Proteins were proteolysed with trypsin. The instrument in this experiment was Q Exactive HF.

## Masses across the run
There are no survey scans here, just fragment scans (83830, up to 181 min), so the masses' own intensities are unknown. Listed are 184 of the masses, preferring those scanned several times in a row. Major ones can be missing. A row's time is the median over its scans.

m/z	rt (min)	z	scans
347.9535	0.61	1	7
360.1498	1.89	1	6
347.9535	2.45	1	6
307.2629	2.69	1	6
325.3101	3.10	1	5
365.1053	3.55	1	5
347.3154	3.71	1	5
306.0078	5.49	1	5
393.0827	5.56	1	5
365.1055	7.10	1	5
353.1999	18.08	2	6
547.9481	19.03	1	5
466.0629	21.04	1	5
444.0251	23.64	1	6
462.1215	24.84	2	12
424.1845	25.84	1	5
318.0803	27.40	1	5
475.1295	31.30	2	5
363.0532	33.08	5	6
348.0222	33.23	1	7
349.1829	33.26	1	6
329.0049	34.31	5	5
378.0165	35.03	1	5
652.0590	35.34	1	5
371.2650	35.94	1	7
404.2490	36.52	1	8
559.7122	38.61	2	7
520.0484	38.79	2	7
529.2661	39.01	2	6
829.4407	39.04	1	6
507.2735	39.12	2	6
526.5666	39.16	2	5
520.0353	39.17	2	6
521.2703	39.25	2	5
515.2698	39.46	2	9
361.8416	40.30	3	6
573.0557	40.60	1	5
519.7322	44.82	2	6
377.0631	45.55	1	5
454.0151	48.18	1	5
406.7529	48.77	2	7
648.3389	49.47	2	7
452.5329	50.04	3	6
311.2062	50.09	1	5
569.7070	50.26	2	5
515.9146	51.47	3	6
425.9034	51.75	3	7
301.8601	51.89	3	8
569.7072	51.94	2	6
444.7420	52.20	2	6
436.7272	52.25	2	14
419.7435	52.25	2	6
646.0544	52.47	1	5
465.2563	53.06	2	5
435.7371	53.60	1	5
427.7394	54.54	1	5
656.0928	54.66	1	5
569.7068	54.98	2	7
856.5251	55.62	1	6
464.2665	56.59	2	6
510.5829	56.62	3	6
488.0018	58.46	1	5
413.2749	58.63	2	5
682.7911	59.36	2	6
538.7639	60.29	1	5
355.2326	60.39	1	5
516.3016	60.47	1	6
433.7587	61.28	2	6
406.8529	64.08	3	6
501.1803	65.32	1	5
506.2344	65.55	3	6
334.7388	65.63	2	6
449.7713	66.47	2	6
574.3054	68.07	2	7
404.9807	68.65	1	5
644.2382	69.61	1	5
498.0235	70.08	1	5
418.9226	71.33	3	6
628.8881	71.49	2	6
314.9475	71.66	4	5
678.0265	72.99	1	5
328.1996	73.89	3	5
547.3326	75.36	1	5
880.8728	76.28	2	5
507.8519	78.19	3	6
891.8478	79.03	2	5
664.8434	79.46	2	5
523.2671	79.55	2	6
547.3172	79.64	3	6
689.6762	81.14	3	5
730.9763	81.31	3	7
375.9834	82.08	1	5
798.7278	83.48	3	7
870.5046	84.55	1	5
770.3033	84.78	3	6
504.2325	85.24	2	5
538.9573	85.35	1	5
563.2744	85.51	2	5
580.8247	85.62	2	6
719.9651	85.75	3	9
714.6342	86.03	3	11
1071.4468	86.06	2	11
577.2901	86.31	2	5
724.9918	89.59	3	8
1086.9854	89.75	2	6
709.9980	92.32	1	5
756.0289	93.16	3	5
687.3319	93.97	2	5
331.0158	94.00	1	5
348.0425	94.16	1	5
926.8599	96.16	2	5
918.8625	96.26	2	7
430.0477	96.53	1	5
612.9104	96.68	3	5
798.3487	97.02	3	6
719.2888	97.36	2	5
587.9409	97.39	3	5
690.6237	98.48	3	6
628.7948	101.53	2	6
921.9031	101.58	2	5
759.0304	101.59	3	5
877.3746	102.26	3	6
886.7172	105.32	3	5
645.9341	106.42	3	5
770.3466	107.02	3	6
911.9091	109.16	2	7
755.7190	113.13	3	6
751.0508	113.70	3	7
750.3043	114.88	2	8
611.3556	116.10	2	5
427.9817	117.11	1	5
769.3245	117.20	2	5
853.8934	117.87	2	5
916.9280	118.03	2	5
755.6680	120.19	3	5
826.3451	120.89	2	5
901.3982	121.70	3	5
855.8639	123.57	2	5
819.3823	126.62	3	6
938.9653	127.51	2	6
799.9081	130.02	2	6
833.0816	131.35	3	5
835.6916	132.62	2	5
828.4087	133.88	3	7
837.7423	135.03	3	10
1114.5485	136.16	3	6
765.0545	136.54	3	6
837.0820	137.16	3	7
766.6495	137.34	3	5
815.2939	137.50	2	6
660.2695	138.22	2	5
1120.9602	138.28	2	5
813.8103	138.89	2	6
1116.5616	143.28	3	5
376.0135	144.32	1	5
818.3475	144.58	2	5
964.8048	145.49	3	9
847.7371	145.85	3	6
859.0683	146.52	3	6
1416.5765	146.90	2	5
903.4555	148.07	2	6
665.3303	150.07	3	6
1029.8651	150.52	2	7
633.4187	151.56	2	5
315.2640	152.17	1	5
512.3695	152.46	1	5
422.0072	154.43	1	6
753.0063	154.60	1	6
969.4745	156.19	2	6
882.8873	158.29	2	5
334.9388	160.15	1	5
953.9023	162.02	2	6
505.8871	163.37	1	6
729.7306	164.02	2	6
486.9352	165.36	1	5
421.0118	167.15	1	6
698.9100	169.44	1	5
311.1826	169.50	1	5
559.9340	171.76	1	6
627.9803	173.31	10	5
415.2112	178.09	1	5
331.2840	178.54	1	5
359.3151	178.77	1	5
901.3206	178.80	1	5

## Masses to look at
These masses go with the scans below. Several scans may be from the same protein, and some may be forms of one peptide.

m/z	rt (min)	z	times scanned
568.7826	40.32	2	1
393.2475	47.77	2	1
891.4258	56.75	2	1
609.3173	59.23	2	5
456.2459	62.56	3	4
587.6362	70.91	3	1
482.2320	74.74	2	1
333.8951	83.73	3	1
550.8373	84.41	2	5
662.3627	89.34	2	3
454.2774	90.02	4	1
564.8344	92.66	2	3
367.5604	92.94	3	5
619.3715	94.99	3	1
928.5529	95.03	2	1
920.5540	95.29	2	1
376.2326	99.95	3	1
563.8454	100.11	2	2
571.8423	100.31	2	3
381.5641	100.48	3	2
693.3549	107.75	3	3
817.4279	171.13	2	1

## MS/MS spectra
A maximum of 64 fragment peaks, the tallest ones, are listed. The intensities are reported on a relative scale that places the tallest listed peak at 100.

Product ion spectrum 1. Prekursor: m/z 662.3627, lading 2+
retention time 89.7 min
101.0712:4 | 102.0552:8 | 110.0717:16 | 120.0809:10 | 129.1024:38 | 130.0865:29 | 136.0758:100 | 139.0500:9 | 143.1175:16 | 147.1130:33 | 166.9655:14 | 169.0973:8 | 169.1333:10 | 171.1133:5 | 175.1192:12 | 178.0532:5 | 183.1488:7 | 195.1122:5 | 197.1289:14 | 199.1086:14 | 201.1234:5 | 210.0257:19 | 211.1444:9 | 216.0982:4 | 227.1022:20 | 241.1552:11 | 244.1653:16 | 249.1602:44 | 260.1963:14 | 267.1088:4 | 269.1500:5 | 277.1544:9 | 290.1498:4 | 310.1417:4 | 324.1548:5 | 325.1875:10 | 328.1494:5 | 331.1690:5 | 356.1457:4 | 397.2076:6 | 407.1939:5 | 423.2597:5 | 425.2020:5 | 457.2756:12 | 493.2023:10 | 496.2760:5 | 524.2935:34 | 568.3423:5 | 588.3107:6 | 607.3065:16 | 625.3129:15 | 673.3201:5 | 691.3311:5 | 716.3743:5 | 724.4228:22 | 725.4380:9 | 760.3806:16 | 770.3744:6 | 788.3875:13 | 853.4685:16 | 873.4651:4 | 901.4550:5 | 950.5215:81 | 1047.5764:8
Shortlist: {"YLPPETVTYLK": "99%"}
Ions assigned:
102.0552,E immonium
129.1024,y1-H2O+
130.0865,y1-NH3+
136.0758,Y immonium
147.1130,y1+
183.1488,int(LP-CO)
195.1122,int(PP)
199.1086,int(PE-CO)
201.1234,int(TV)
211.1444,int(LP)
227.1022,int(PE)
249.1602,a2+
260.1963,y2+
277.1544,b2+
310.1417,int(PET-H2O)
324.1548,int(PPE)
328.1494,int(PET)
423.2597,y3+
425.2020,int(PPET)
524.2935,y9++
691.3311,int(PETVTY)
724.4228,y6+
853.4685,y7+
901.4550,b8+
950.5215,y8+
1047.5764,y9+

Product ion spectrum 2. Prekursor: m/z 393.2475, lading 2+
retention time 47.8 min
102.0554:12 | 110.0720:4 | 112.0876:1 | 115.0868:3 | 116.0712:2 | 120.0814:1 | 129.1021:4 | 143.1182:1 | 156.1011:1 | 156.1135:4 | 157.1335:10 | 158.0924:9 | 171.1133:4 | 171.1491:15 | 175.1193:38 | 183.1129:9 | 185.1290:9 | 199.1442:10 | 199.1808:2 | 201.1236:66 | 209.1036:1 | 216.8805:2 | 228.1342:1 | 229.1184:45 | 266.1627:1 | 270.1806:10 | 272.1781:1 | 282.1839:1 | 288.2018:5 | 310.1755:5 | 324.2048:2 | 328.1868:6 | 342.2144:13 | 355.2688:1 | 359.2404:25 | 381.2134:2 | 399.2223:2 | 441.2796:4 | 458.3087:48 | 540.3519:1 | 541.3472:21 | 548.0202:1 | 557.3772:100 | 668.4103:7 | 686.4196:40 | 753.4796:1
Shortlist: {"LDVVLAR": "80%"}
Ions assigned:
112.0876,R-NH3 immonium
157.1335,int(LA-CO)
158.0924,y1-NH3+
171.1491,int(VV-CO)
175.1193,y1+
185.1290,int(LA)
199.1442,int(VV)
201.1236,a2+
229.1184,b2+
310.1755,b3-H2O+
328.1868,b3+
342.2144,y3-NH3+
359.2404,y3+
441.2796,y4-NH3+
458.3087,y4+
540.3519,y5-NH3+
557.3772,y5+

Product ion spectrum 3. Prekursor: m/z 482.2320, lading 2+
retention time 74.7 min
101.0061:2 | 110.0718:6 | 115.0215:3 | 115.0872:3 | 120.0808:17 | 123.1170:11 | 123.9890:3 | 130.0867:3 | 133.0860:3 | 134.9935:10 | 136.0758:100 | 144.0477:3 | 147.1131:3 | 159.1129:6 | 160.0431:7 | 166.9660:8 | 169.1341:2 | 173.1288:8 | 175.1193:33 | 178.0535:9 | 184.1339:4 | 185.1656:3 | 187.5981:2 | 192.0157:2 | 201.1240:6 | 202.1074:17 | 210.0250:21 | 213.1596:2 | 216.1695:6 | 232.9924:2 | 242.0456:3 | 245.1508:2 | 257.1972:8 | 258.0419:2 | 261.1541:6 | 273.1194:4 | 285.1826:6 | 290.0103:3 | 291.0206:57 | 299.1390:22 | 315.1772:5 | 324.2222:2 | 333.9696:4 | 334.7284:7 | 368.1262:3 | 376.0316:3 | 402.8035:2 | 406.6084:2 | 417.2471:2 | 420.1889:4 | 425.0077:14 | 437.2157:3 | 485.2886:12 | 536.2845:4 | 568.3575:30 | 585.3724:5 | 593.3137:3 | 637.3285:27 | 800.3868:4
Shortlist: {"YYTVFDR": "90%"}
Ions assigned:
120.0808,F immonium
136.0758,Y immonium
175.1193,y1+
273.1194,y2-NH3+
299.1390,a2+
420.1889,y3-NH3+
437.2157,y3+
536.2845,y4+
637.3285,y5+

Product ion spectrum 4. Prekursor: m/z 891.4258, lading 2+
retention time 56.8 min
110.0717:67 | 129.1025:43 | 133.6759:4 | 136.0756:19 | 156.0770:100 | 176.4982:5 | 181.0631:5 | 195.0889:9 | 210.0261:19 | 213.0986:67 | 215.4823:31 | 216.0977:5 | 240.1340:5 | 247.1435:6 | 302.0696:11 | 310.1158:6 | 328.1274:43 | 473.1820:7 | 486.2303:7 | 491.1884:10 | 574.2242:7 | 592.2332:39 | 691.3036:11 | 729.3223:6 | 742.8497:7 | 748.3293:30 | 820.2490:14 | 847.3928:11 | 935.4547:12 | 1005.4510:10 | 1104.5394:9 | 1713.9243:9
Shortlist: {"KYSQGNVSAVGVTYDGH": "99%"}
Ions assigned:
110.0717,H immonium
136.0756,Y immonium
156.0770,y1+
195.0889,y2-H2O+
213.0986,y2+
216.0977,int(SQ)
310.1158,y3-H2O+
328.1274,y3+
473.1820,y4-H2O+
491.1884,y4+
574.2242,y5-H2O+
592.2332,y5+
691.3036,y6+
748.3293,y7+
847.3928,y8+
935.4547,b9+
1005.4510,y10+
1104.5394,y11+

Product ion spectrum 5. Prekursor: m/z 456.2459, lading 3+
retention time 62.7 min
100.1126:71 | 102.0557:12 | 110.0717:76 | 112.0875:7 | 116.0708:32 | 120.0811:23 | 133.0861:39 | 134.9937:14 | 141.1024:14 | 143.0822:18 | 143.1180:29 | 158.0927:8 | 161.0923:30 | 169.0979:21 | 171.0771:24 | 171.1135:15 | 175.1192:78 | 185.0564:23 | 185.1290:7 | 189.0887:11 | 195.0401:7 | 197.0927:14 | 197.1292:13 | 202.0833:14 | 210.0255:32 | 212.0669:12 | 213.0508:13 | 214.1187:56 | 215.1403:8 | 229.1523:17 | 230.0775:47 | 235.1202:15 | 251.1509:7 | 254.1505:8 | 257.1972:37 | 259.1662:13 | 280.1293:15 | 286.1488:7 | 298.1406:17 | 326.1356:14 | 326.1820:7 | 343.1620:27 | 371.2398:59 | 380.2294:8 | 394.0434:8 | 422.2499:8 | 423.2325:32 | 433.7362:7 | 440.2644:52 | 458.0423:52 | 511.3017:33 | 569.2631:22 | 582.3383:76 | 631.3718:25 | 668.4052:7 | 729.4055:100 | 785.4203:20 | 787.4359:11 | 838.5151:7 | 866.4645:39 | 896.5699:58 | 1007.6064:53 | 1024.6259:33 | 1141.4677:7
Shortlist: {"TSAAGIHFAAPPAR": "99%"}
Ions assigned:
110.0717,H immonium
112.0875,R-NH3 immonium
120.0811,F immonium
158.0927,y1-NH3+
161.0923,a2+
171.0771,b2-H2O+
175.1192,y1+
189.0887,b2+
326.1820,y3-NH3+
422.2499,y4-H2O+
423.2325,y4-NH3+
433.7362,y8++
440.2644,y4+
511.3017,y5+
582.3383,y6+
729.4055,y7+
866.4645,y8+

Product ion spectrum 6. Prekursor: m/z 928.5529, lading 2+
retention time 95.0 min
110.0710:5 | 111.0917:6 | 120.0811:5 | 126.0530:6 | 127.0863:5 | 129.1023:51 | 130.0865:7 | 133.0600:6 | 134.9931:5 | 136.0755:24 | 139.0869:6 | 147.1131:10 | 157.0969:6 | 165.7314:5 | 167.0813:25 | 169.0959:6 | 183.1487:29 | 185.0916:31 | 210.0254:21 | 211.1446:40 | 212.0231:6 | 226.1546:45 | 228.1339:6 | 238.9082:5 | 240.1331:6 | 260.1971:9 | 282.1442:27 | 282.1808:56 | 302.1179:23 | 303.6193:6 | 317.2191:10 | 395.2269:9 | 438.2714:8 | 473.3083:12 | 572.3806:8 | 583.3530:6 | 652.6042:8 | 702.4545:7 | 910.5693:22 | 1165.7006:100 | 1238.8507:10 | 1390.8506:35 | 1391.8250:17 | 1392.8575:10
Shortlist: {"[Acetyl]-AAPLAPKPGTPLQVGVGLK": "85%"}
Ions assigned:
129.1023,y1-H2O+
130.0865,y1-NH3+
147.1131,y1+
157.0969,a2+
167.0813,b2-H2O+
169.0959,int(AP)
183.1487,int(PL-CO)
185.0916,b2+
211.1446,int(PL)
226.1546,int(PK)
228.1339,int(QV)
260.1971,y2+
282.1442,b3+
282.1808,int(APL)
317.2191,y3+
395.2269,b4+
438.2714,int(PLQV)
473.3083,y5+
572.3806,y6+
583.3530,y12++
910.5693,y9+
1165.7006,y12+
1390.8506,y14+

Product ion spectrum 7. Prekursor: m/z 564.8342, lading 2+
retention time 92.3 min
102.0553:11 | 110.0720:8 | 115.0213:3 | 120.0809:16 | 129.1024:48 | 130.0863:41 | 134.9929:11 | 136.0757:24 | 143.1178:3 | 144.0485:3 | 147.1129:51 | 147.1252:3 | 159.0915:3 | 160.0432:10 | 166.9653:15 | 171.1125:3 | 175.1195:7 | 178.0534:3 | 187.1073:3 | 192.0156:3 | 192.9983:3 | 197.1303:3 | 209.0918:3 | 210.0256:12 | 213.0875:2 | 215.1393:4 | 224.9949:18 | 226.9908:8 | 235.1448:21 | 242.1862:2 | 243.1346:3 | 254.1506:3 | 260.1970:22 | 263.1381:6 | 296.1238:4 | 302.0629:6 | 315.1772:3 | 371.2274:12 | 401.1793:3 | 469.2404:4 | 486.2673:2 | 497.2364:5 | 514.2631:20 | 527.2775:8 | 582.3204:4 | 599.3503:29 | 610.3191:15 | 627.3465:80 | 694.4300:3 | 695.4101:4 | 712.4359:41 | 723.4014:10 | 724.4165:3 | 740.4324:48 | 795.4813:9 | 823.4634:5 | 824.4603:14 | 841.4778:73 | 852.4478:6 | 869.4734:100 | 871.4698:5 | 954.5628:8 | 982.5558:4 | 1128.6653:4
Shortlist: {"RDT[Formyl]LLLELK": "75%", "[Formyl]-RDTLLLELK": "10%"}
Too few site-determining ions to place the modification firmly.
Ions assigned under the best match:
102.0553,E immonium
129.1024,y1-H2O+
130.0863,y1-NH3+
147.1129,y1+
215.1393,int(T[Formyl]L-CO)
242.1862,y2-H2O+
243.1346,int(T[Formyl]L)
260.1970,y2+
371.2274,y3-H2O+
401.1793,b3+
486.2673,a4+
497.2364,b4-NH3+
514.2631,b4+
599.3503,a5+
610.3191,b5-NH3+
627.3465,b5+
712.4359,a6+
723.4014,b6-NH3+
740.4324,b6+
841.4778,a7+
852.4478,b7-NH3+
869.4734,b7+
954.5628,a8+
982.5558,b8+
1128.6653,p+

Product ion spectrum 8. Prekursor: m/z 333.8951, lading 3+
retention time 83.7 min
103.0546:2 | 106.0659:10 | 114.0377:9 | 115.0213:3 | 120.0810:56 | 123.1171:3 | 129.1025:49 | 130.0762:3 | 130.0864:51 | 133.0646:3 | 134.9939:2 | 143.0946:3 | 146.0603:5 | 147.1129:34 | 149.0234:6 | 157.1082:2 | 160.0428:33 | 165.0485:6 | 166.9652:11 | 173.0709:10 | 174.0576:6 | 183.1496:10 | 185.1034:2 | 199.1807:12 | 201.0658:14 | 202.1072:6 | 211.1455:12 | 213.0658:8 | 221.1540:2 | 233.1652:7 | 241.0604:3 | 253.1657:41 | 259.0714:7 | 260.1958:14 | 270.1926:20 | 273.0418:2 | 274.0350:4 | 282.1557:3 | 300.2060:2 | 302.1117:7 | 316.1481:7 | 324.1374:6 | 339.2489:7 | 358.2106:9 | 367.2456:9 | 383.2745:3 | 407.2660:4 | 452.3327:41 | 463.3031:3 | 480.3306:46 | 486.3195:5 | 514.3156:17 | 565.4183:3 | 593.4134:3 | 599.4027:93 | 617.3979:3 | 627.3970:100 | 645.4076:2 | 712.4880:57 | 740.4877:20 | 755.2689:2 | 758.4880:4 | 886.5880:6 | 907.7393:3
Shortlist: {"IIRPLFLK": "95%"}
Ions assigned:
120.0810,F immonium
129.1025,y1-H2O+
130.0864,y1-NH3+
147.1129,y1+
199.1807,a2+
260.1958,y2+
358.2106,int(PLF)
367.2456,int(IRP)
383.2745,b3+
407.2660,y3+
452.3327,a4+
463.3031,b4-NH3+
480.3306,b4+
514.3156,int(RPLF)
565.4183,a5+
593.4134,b5+
617.3979,y5+
712.4880,a6+
740.4877,b6+
886.5880,y7+

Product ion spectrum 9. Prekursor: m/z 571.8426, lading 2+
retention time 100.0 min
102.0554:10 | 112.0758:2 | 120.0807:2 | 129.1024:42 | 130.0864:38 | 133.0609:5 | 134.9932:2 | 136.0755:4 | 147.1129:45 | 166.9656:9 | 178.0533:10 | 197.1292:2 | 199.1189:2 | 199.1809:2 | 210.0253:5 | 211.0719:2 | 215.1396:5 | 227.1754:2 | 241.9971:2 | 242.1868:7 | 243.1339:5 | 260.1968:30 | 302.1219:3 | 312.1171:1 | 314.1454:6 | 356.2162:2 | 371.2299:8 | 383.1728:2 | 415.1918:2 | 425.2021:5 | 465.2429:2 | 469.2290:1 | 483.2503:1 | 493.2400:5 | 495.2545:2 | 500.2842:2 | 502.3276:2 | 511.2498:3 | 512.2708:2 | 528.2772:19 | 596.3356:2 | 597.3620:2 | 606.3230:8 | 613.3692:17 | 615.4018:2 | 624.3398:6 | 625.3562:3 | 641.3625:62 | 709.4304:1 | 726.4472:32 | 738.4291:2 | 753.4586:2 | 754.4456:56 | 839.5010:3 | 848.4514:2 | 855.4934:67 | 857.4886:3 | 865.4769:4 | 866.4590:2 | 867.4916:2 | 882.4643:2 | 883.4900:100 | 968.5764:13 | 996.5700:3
Shortlist: {"[Acetyl]-RDTLLLELK": "75%"}
Ions assigned:
102.0554,E immonium
129.1024,y1-H2O+
130.0864,y1-NH3+
147.1129,y1+
197.1292,int(TL-H2O)
199.1189,b1+
199.1809,int(LL-CO)
215.1396,int(TL)
227.1754,int(LL)
242.1868,y2-H2O+
243.1339,int(LE)
260.1968,y2+
314.1454,b2+
356.2162,int(LLE)
371.2299,y3-H2O+
415.1918,b3+
500.2842,a4+
502.3276,y4+
511.2498,b4-NH3+
528.2772,b4+
613.3692,a5+
615.4018,y5+
624.3398,b5-NH3+
641.3625,b5+
726.4472,a6+
754.4456,b6+
855.4934,a7+
865.4769,b7-H2O+
866.4590,b7-NH3+
883.4900,b7+
968.5764,a8+
996.5700,b8+

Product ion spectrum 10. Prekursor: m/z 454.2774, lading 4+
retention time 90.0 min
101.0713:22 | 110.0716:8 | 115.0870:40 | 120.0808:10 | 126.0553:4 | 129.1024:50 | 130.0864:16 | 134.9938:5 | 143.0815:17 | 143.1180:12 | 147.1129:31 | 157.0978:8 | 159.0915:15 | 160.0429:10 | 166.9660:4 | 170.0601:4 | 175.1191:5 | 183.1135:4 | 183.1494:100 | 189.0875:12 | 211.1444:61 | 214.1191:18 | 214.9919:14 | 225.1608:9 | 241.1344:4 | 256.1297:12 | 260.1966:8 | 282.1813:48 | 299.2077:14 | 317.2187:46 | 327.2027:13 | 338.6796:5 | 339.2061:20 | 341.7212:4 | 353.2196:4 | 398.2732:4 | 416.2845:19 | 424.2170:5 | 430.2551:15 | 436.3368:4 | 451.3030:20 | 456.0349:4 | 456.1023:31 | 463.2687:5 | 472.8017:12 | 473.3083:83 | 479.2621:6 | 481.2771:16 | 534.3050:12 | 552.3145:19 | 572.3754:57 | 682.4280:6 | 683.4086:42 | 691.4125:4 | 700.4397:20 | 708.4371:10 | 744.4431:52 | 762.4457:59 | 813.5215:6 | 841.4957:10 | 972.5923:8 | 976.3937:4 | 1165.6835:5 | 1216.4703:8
Relative to scan 6, this peptide measures about 42.01 Da lighter. Recurring here: that scan's y1+, y2+, y3+, y5+, y6+ and y12+. Shifted by that mass: that scan's b2+ to 143.0815, b4+ to 353.2196.
Shortlist: {"AAPLAPKPGTPLQVGVGLK": "99%"}
Ions assigned:
101.0713,Q immonium
115.0870,a2+
129.1024,y1-H2O+
130.0864,y1-NH3+
143.0815,b2+
147.1129,y1+
214.1191,int(GVG)
256.1297,int(PGT)
260.1966,y2+
282.1813,int(APL)
299.2077,y3-H2O+
317.2187,y3+
327.2027,int(GVGL)
353.2196,b4+
398.2732,y4-H2O+
416.2845,y4+
473.3083,y5+
481.2771,int(PKPGT)
572.3754,y6+
683.4086,y7-NH3+
700.4397,y7+
813.5215,y8+
1165.6835,y12+

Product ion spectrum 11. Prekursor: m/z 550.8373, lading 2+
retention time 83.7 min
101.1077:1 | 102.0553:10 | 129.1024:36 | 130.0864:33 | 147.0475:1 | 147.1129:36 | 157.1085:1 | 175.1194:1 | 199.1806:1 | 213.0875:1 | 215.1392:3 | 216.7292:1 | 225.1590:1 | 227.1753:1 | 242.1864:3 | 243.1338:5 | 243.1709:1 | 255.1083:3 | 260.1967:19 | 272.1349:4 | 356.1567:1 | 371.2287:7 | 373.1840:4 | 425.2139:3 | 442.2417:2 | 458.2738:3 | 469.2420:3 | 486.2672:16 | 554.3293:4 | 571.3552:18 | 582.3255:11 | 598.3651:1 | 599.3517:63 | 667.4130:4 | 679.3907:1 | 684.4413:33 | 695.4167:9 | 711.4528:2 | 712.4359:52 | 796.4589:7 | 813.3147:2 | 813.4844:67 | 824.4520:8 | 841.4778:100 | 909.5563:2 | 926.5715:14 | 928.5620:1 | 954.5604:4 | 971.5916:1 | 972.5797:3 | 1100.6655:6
Shortlist: {"RDTLLLELK": "99%"}
Ions assigned:
101.1077,K immonium
102.0553,E immonium
129.1024,y1-H2O+
130.0864,y1-NH3+
147.1129,y1+
199.1806,int(LL-CO)
215.1392,int(TL)
227.1753,int(LL)
242.1864,y2-H2O+
243.1338,int(LE)
243.1709,y2-NH3+
255.1083,b2-NH3+
260.1967,y2+
272.1349,b2+
356.1567,b3-NH3+
371.2287,y3-H2O+
373.1840,b3+
458.2738,a4+
469.2420,b4-NH3+
486.2672,b4+
571.3552,a5+
582.3255,b5-NH3+
599.3517,b5+
684.4413,a6+
712.4359,b6+
813.4844,a7+
824.4520,b7-NH3+
841.4778,b7+
926.5715,a8+
954.5604,b8+
1100.6655,p+

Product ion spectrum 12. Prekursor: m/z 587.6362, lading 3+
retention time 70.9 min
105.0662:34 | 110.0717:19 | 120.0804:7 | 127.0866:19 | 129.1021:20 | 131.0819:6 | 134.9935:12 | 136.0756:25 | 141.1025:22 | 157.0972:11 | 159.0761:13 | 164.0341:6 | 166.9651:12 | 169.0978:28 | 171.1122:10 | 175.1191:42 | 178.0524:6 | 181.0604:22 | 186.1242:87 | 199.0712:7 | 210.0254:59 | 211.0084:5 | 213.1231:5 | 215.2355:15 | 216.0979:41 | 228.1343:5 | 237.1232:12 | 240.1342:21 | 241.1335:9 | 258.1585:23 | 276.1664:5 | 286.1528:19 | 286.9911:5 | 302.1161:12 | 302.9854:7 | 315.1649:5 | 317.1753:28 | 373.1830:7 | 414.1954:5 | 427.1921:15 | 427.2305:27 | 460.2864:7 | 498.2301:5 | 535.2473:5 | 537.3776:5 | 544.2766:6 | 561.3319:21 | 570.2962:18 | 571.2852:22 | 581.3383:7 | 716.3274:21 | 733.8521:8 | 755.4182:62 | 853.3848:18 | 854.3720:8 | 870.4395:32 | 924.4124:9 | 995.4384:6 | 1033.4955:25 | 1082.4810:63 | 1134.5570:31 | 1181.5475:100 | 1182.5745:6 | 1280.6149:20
Shortlist: {"NVSAVGVTYDGHTALTR": "99%"}
Ions assigned:
110.0717,H immonium
136.0756,Y immonium
175.1191,y1+
186.1242,a2+
228.1343,int(AVG)
258.1585,y2-H2O+
276.1664,y2+
315.1649,int(SAVG)
460.2864,y4+
561.3319,y5+
755.4182,y7+
870.4395,y8+
1033.4955,y9+
1134.5570,y10+
1182.5745,b12-H2O+

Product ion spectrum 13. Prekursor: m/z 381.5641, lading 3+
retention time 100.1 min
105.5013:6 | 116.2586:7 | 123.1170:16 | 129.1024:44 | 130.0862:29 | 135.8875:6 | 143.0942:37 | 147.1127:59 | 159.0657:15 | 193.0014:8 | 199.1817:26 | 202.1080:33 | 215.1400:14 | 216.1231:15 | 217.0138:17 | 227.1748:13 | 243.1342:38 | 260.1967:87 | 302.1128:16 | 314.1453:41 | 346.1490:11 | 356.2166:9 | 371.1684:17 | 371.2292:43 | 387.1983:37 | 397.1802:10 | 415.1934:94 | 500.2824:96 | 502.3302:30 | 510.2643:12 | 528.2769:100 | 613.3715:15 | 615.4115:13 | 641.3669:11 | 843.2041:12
Relative to scan 11, the neutral mass is about 42.01 Da heavier. Shared peaks include scan 11's y1+ and y2+. Shifted by that mass: scan 11's b2+ to 314.1453, b3+ to 415.1934, b4+ to 528.2769, b5+ to 641.3669.
Shortlist: {"[Acetyl]-RDTLLLELK": "85%"}
Ions assigned:
129.1024,y1-H2O+
130.0862,y1-NH3+
147.1127,y1+
199.1817,int(LL-CO)
215.1400,int(TL)
227.1748,int(LL)
243.1342,int(LE)
260.1967,y2+
314.1453,b2+
356.2166,int(LLE)
371.2292,y3-H2O+
387.1983,a3+
397.1802,b3-H2O+
415.1934,b3+
500.2824,a4+
510.2643,b4-H2O+
528.2769,b4+
615.4115,y5+
641.3669,b5+

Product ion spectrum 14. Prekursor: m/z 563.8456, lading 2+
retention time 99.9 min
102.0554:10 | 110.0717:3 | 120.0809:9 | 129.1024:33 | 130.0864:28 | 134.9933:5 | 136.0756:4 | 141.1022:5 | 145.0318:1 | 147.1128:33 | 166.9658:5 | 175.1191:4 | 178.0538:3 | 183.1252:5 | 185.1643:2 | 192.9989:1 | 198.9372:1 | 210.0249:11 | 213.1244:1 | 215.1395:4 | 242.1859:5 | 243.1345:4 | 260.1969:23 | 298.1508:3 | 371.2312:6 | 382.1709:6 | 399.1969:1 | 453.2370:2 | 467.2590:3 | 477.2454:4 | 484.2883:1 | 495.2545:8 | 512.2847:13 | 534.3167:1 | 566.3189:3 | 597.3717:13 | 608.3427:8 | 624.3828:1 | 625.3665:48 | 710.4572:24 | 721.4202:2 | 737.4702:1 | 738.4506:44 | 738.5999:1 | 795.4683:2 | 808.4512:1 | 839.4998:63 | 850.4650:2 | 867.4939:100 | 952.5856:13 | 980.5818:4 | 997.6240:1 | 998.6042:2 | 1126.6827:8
Against scan 11, this peptide measures about 26.02 Da heavier. Recurring here: scan 11's y1+ and y2+. Shifted by that mass: that scan's b2+ to 298.1508, b3+ to 399.1969, b4+ to 512.2847, b5+ to 625.3665, b6+ to 738.4506.
Shortlist: {"[Delta:H(2)C(2)]-RDTLLLELK": "85%"}
Ions assigned:
102.0554,E immonium
129.1024,y1-H2O+
130.0864,y1-NH3+
147.1128,y1+
183.1252,b1+
215.1395,int(TL)
242.1859,y2-H2O+
243.1345,int(LE)
260.1969,y2+
298.1508,b2+
371.2312,y3-H2O+
382.1709,b3-NH3+
399.1969,b3+
484.2883,a4+
495.2545,b4-NH3+
512.2847,b4+
597.3717,a5+
608.3427,b5-NH3+
625.3665,b5+
710.4572,a6+
721.4202,b6-NH3+
738.4506,b6+
839.4998,a7+
850.4650,b7-NH3+
867.4939,b7+
952.5856,a8+
980.5818,b8+
1126.6827,p+

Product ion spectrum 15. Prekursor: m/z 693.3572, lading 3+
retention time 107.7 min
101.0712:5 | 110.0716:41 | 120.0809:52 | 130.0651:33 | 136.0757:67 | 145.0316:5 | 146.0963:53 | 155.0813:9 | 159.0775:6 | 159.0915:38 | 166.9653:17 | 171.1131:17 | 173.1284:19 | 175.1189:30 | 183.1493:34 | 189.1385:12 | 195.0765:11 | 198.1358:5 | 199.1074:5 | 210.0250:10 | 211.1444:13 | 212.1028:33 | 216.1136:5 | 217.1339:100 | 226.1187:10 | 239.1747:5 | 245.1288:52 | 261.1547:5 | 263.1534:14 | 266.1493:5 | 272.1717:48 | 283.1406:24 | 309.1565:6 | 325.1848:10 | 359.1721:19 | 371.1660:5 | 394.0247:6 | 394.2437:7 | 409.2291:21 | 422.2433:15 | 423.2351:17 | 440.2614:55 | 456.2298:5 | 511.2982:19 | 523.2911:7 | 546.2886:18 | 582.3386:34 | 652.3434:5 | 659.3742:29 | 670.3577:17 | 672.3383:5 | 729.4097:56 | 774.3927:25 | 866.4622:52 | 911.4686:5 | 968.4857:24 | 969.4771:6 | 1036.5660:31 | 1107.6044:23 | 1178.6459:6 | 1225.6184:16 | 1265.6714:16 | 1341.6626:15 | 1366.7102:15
Against scan 5, the neutral mass is about 711.33 Da heavier. Shared peaks include scan 5's y1+, y4+, y5+, y6+, y7+ and y8+.
Shortlist: {"[Delta:H(2)C(2)]-FANPNAATSAAGIHFAAPPAR": "85%"}
Ions assigned:
110.0716,H immonium
120.0809,F immonium
146.0963,a1+
159.0775,int(SA)
171.1131,int(GI)
175.1189,y1+
212.1028,int(NP)
217.1339,a2+
245.1288,b2+
266.1493,int(APP)
283.1406,int(ANP)
359.1721,b3+
423.2351,y4-NH3+
440.2614,y4+
456.2298,b4+
511.2982,y5+
582.3386,y6+
729.4097,y7+
866.4622,y8+
1036.5660,y10+
1107.6044,y11+
1178.6459,y12+
1265.6714,y13+
1366.7102,y14+

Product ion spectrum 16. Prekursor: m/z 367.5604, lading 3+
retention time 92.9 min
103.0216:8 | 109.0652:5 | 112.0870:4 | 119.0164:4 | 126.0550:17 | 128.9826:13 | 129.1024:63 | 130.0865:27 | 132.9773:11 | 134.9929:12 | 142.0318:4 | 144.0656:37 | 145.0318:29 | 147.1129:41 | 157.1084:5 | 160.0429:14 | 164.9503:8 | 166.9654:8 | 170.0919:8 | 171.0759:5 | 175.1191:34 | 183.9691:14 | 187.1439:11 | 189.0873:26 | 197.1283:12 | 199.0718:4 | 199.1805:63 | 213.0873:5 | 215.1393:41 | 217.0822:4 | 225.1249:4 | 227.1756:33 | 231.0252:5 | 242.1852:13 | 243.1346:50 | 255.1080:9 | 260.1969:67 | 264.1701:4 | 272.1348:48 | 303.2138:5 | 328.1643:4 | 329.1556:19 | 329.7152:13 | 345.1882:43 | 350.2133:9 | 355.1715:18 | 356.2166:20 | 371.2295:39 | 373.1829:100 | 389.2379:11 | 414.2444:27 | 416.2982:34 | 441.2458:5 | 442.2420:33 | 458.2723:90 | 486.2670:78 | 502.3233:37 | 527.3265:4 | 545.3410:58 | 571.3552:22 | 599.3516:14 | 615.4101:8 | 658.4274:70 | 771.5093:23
The same neutral mass as scan 11, in a different charge state, but 9 min later. Recurring here: scan 11's b2+, b3+, b4+, b5+, y1+ and y2+.
Shortlist: {"RDTLLLELK": "99%"}
Ions assigned:
112.0870,R-NH3 immonium
129.1024,y1-H2O+
130.0865,y1-NH3+
147.1129,y1+
242.1852,y2-H2O+
255.1080,b2-NH3+
260.1969,y2+
272.1348,b2+
345.1882,a3+
355.1715,b3-H2O+
356.2166,int(LLE)
371.2295,y3-H2O+
373.1829,b3+
389.2379,y3+
458.2723,a4+
486.2670,b4+
502.3233,y4+
571.3552,a5+
599.3516,b5+
615.4101,y5+

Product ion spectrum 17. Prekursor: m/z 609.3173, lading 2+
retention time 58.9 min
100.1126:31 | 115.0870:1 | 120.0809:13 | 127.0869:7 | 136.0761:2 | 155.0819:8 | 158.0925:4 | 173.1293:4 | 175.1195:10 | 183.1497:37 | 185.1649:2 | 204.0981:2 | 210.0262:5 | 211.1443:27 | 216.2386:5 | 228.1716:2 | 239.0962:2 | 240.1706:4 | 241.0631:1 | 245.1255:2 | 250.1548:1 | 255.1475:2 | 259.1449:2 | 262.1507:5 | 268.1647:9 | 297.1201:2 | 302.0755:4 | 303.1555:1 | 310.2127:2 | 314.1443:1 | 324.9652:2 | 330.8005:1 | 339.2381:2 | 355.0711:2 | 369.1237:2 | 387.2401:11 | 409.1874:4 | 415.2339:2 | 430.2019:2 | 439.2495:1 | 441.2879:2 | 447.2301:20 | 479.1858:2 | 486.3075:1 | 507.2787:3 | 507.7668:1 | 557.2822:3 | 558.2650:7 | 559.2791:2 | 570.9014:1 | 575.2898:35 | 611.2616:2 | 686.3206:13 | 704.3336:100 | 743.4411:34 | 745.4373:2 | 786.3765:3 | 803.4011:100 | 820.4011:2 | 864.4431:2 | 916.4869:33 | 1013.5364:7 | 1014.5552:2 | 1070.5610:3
Shortlist: {"FGPLVEQGQSR": "99%"}
Ions assigned:
120.0809,F immonium
127.0869,int(GP-CO)
155.0819,int(GP)
158.0925,y1-NH3+
175.1195,y1+
183.1497,int(PL-CO)
211.1443,int(PL)
245.1255,y2-NH3+
262.1507,y2+
268.1647,int(GPL)
310.2127,int(PLV)
314.1443,int(QGQ)
387.2401,a4+
415.2339,b4+
430.2019,y4-NH3+
447.2301,y4+
507.2787,y9++
557.2822,y5-H2O+
558.2650,y5-NH3+
575.2898,y5+
686.3206,y6-H2O+
704.3336,y6+
786.3765,y7-NH3+
803.4011,y7+
916.4869,y8+
1013.5364,y9+
1070.5610,y10+

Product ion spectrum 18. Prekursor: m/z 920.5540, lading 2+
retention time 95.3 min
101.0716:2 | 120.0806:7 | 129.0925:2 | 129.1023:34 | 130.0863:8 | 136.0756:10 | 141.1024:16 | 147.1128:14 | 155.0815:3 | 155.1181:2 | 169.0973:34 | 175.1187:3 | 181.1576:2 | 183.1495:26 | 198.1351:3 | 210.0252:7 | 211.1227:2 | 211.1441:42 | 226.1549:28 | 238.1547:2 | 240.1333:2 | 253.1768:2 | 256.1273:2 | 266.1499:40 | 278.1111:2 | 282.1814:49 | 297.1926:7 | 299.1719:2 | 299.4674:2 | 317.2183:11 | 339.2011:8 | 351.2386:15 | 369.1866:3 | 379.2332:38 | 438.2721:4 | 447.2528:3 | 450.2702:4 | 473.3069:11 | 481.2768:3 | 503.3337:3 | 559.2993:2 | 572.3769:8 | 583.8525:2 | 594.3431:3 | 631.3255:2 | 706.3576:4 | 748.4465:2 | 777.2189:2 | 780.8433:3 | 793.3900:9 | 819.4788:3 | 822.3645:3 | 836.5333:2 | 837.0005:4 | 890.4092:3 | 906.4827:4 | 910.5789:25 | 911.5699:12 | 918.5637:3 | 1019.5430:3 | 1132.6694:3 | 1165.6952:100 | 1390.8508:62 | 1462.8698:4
Against scan 10, the neutral mass is about 26.01 Da heavier. Shared peaks include that scan's y1+, y3+, y5+, y6+ and y12+. Shifted by that mass: that scan's b2+ to 169.0973, b4+ to 379.2332.
Shortlist: {"[Delta:H(2)C(2)]-AAPLAPKPGTPLQVGVGLK": "90%"}
Ions assigned:
101.0716,Q immonium
129.1023,y1-H2O+
130.0863,y1-NH3+
141.1024,a2+
147.1128,y1+
155.0815,int(PG)
169.0973,b2+
183.1495,int(PL-CO)
211.1441,int(PL)
226.1549,int(PK)
238.1547,a3+
256.1273,int(PGT)
266.1499,b3+
282.1814,int(APL)
297.1926,int(APK)
317.2183,y3+
339.2011,int(PLQ)
351.2386,a4+
379.2332,b4+
438.2721,int(PLQV)
450.2702,b5+
473.3069,y5+
481.2768,int(PKPGT)
572.3769,y6+
910.5789,y9+
1165.6952,y12+
1390.8508,y14+

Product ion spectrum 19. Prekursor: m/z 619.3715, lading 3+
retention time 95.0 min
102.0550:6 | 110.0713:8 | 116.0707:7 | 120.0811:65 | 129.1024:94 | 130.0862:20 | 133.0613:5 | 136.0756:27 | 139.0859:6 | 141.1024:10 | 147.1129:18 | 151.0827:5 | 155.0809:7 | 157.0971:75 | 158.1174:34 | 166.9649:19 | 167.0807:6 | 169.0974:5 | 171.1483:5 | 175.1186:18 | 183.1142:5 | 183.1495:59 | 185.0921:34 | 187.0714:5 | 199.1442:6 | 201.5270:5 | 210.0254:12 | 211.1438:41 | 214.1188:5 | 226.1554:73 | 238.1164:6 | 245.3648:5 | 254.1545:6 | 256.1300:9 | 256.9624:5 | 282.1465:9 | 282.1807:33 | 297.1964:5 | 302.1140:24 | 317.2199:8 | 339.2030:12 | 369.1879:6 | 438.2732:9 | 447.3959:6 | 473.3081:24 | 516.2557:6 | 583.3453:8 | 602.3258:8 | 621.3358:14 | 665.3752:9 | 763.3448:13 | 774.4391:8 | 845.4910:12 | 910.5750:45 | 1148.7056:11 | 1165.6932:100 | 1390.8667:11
Same neutral mass as scan 6, at another charge and at about the same time. Shared peaks include scan 6's b2+, b3+, y1+, y3+, y5+, y9+, y12+ and y12++.
Shortlist: {"[Acetyl]-AAPLAPKPGTPLQVGVGLK": "85%"}
Ions assigned:
129.1024,y1-H2O+
130.0862,y1-NH3+
147.1129,y1+
157.0971,a2+
167.0807,b2-H2O+
185.0921,b2+
214.1188,int(GVG)
254.1545,a3+
256.1300,int(PGT)
282.1465,b3+
282.1807,int(APL)
317.2199,y3+
339.2030,int(PLQ)
438.2732,int(PLQV)
473.3081,y5+
583.3453,y12++
845.4910,b9+
910.5750,y9+
1165.6932,y12+

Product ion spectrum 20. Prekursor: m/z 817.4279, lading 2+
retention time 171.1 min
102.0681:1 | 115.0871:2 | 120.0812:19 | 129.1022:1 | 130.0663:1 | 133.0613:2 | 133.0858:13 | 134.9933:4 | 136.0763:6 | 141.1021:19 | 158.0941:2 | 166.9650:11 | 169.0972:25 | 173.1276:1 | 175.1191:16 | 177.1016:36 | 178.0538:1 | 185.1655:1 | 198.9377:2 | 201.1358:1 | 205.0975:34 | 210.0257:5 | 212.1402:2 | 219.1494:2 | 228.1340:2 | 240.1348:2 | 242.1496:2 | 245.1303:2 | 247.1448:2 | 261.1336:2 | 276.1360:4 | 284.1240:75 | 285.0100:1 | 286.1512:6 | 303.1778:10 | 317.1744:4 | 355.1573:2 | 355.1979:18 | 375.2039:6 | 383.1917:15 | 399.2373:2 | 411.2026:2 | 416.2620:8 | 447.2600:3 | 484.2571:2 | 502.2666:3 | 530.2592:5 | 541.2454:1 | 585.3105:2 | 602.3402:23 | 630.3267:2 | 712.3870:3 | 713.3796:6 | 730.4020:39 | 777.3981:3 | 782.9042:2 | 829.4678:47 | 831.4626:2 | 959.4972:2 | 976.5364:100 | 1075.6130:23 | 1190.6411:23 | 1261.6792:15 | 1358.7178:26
Shortlist: {"GFAPADVFVQWLQR": "99%"}
Ions assigned:
120.0812,F immonium
141.1021,int(AP-CO)
158.0941,y1-NH3+
169.0972,int(AP)
175.1191,y1+
177.1016,a2+
205.0975,b2+
219.1494,int(VF-CO)
228.1340,int(VQ)
240.1348,int(APA)
242.1496,int(LQ)
247.1448,int(VF)
276.1360,b3+
284.1240,int(PAD)
286.1512,y2-NH3+
303.1778,y2+
375.2039,int(FVQ)
383.1917,int(PADV)
399.2373,y3-NH3+
416.2620,y3+
530.2592,int(PADVF)
541.2454,b6-H2O+
585.3105,y4-NH3+
602.3402,y4+
713.3796,y5-NH3+
730.4020,y5+
829.4678,y6+
959.4972,y7-NH3+
976.5364,y7+
1075.6130,y8+
1190.6411,y9+
1261.6792,y10+
1358.7178,y11+

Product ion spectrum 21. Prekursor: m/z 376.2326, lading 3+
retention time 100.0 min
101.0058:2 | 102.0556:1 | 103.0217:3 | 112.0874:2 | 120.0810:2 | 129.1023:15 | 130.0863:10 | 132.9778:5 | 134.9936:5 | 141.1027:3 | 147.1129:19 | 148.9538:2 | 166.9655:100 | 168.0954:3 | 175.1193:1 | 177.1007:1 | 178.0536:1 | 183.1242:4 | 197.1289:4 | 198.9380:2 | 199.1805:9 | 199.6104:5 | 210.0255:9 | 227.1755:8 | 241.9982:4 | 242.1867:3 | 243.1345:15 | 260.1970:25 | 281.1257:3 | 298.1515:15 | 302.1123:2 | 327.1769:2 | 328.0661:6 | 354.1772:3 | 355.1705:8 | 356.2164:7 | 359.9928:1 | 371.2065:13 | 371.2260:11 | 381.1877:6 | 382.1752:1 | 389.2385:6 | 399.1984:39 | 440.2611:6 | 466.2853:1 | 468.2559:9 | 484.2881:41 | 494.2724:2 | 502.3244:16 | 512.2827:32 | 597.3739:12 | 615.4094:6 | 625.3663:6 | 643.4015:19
The same neutral mass as scan 14, in a different charge state and at about the same time. Recurring here: that scan's b1+, b2+, b3+, b4+, b5+, y1+ and y2+.
Shortlist: {"[Delta:H(2)C(2)]-RDTLLLELK": "90%"}
Ions assigned:
102.0556,E immonium
112.0874,R-NH3 immonium
129.1023,y1-H2O+
130.0863,y1-NH3+
147.1129,y1+
183.1242,b1+
242.1867,y2-H2O+
260.1970,y2+
281.1257,b2-NH3+
298.1515,b2+
356.2164,int(LLE)
371.2065,a3+
371.2260,y3-H2O+
381.1877,b3-H2O+
382.1752,b3-NH3+
389.2385,y3+
399.1984,b3+
484.2881,a4+
494.2724,b4-H2O+
502.3244,y4+
512.2827,b4+
597.3739,a5+
615.4094,y5+
625.3663,b5+

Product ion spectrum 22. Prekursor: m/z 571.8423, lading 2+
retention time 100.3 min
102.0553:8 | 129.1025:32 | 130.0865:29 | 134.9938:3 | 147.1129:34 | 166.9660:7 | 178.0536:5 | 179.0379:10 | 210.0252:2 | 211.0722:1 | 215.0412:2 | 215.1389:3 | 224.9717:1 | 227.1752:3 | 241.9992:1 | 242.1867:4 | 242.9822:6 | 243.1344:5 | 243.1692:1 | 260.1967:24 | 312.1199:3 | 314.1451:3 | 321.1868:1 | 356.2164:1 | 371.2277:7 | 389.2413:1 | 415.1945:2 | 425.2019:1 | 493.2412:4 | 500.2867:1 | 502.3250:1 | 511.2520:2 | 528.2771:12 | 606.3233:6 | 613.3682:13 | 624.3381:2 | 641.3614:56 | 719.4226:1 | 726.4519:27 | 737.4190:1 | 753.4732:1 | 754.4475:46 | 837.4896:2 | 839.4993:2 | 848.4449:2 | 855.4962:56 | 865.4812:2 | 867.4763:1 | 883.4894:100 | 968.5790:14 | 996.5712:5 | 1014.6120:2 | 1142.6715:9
The same neutral mass as scan 13, in a different charge state and at about the same time. The peaks in common include scan 13's b2+, b3+, b4+, b5+, y1+ and y2+.
Shortlist: {"[Acetyl]-RDTLLLELK": "75%"}
Ions assigned:
102.0553,E immonium
129.1025,y1-H2O+
130.0865,y1-NH3+
147.1129,y1+
215.1389,int(TL)
227.1752,int(LL)
242.1867,y2-H2O+
243.1344,int(LE)
243.1692,y2-NH3+
260.1967,y2+
314.1451,b2+
321.1868,b5++
356.2164,int(LLE)
371.2277,y3-H2O+
389.2413,y3+
415.1945,b3+
500.2867,a4+
502.3250,y4+
511.2520,b4-NH3+
528.2771,b4+
613.3682,a5+
624.3381,b5-NH3+
641.3614,b5+
726.4519,a6+
737.4190,b6-NH3+
754.4475,b6+
855.4962,a7+
865.4812,b7-H2O+
883.4894,b7+
968.5790,a8+
996.5712,b8+
1142.6715,p+

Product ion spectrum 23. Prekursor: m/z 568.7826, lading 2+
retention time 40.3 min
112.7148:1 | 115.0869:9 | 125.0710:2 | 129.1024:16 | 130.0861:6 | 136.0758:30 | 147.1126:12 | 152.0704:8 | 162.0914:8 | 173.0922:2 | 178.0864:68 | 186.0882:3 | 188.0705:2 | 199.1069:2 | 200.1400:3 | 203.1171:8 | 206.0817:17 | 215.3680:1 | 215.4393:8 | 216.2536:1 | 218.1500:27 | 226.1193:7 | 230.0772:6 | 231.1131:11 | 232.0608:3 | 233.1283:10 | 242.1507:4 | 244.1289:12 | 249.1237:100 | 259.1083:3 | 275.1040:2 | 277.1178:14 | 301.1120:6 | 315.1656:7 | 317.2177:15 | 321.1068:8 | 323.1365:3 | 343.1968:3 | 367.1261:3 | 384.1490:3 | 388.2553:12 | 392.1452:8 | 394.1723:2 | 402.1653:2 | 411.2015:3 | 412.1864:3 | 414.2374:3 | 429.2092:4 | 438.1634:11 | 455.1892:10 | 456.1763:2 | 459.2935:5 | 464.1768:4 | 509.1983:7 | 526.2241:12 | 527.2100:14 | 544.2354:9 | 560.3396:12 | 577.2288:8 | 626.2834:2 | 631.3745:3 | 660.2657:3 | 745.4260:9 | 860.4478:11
Shortlist: {"[Acetyl]-AYDNATAAVAK": "85%"}
Ions assigned:
129.1024,y1-H2O+
130.0861,y1-NH3+
136.0758,Y immonium
147.1126,y1+
173.0922,int(AT)
186.0882,int(NA)
200.1400,y2-H2O+
218.1500,y2+
226.1193,int(ATA-H2O)
230.0772,int(DN)
242.1507,int(AAV)
244.1289,int(ATA)
249.1237,a2+
259.1083,b2-H2O+
277.1178,b2+
301.1120,int(DNA)
315.1656,int(ATAA)
317.2177,y3+
343.1968,int(TAAV)
388.2553,y4+
392.1452,b3+
459.2935,y5+
464.1768,int(YDNA)
560.3396,y6+
577.2288,b5+
631.3745,y7+
660.2657,b6-H2O+
745.4260,y8+
860.4478,y9+

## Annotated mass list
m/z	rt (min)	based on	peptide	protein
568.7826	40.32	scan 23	[Acetyl]-AYDNATAAVAK	-
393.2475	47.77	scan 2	LDVVLAR (uncertain)	-
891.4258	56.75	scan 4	KYSQGNVSAVGVTYDGH	-
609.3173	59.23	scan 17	FGPLVEQGQSR	-
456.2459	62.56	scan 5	TSAAGIHFAAPPAR	-
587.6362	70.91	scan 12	NVSAVGVTYDGHTALTR	-
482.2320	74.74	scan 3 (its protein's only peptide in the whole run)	YYTVFDR	PGA of Sus scrofa, a contaminant (rests on one peptide)
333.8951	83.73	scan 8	IIRPLFLK	-
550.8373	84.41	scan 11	RDTLLLELK	-
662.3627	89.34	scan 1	YLPPETVTYLK	-
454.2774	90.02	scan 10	AAPLAPKPGTPLQVGVGLK	-
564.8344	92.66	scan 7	RDT[Formyl]LLLELK (site uncertain)	-
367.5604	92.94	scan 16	RDTLLLELK	-
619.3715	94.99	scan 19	[Acetyl]-AAPLAPKPGTPLQVGVGLK	-
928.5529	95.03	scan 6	[Acetyl]-AAPLAPKPGTPLQVGVGLK	-
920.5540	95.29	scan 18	[Delta:H(2)C(2)]-AAPLAPKPGTPLQVGVGLK	-
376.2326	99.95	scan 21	[Delta:H(2)C(2)]-RDTLLLELK	-
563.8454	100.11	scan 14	[Delta:H(2)C(2)]-RDTLLLELK	-
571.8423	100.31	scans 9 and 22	[Acetyl]-RDTLLLELK (uncertain)	-
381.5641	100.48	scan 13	[Acetyl]-RDTLLLELK	-
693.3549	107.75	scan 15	[Delta:H(2)C(2)]-FANPNAATSAAGIHFAAPPAR	-
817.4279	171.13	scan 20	GFAPADVFVQWLQR	-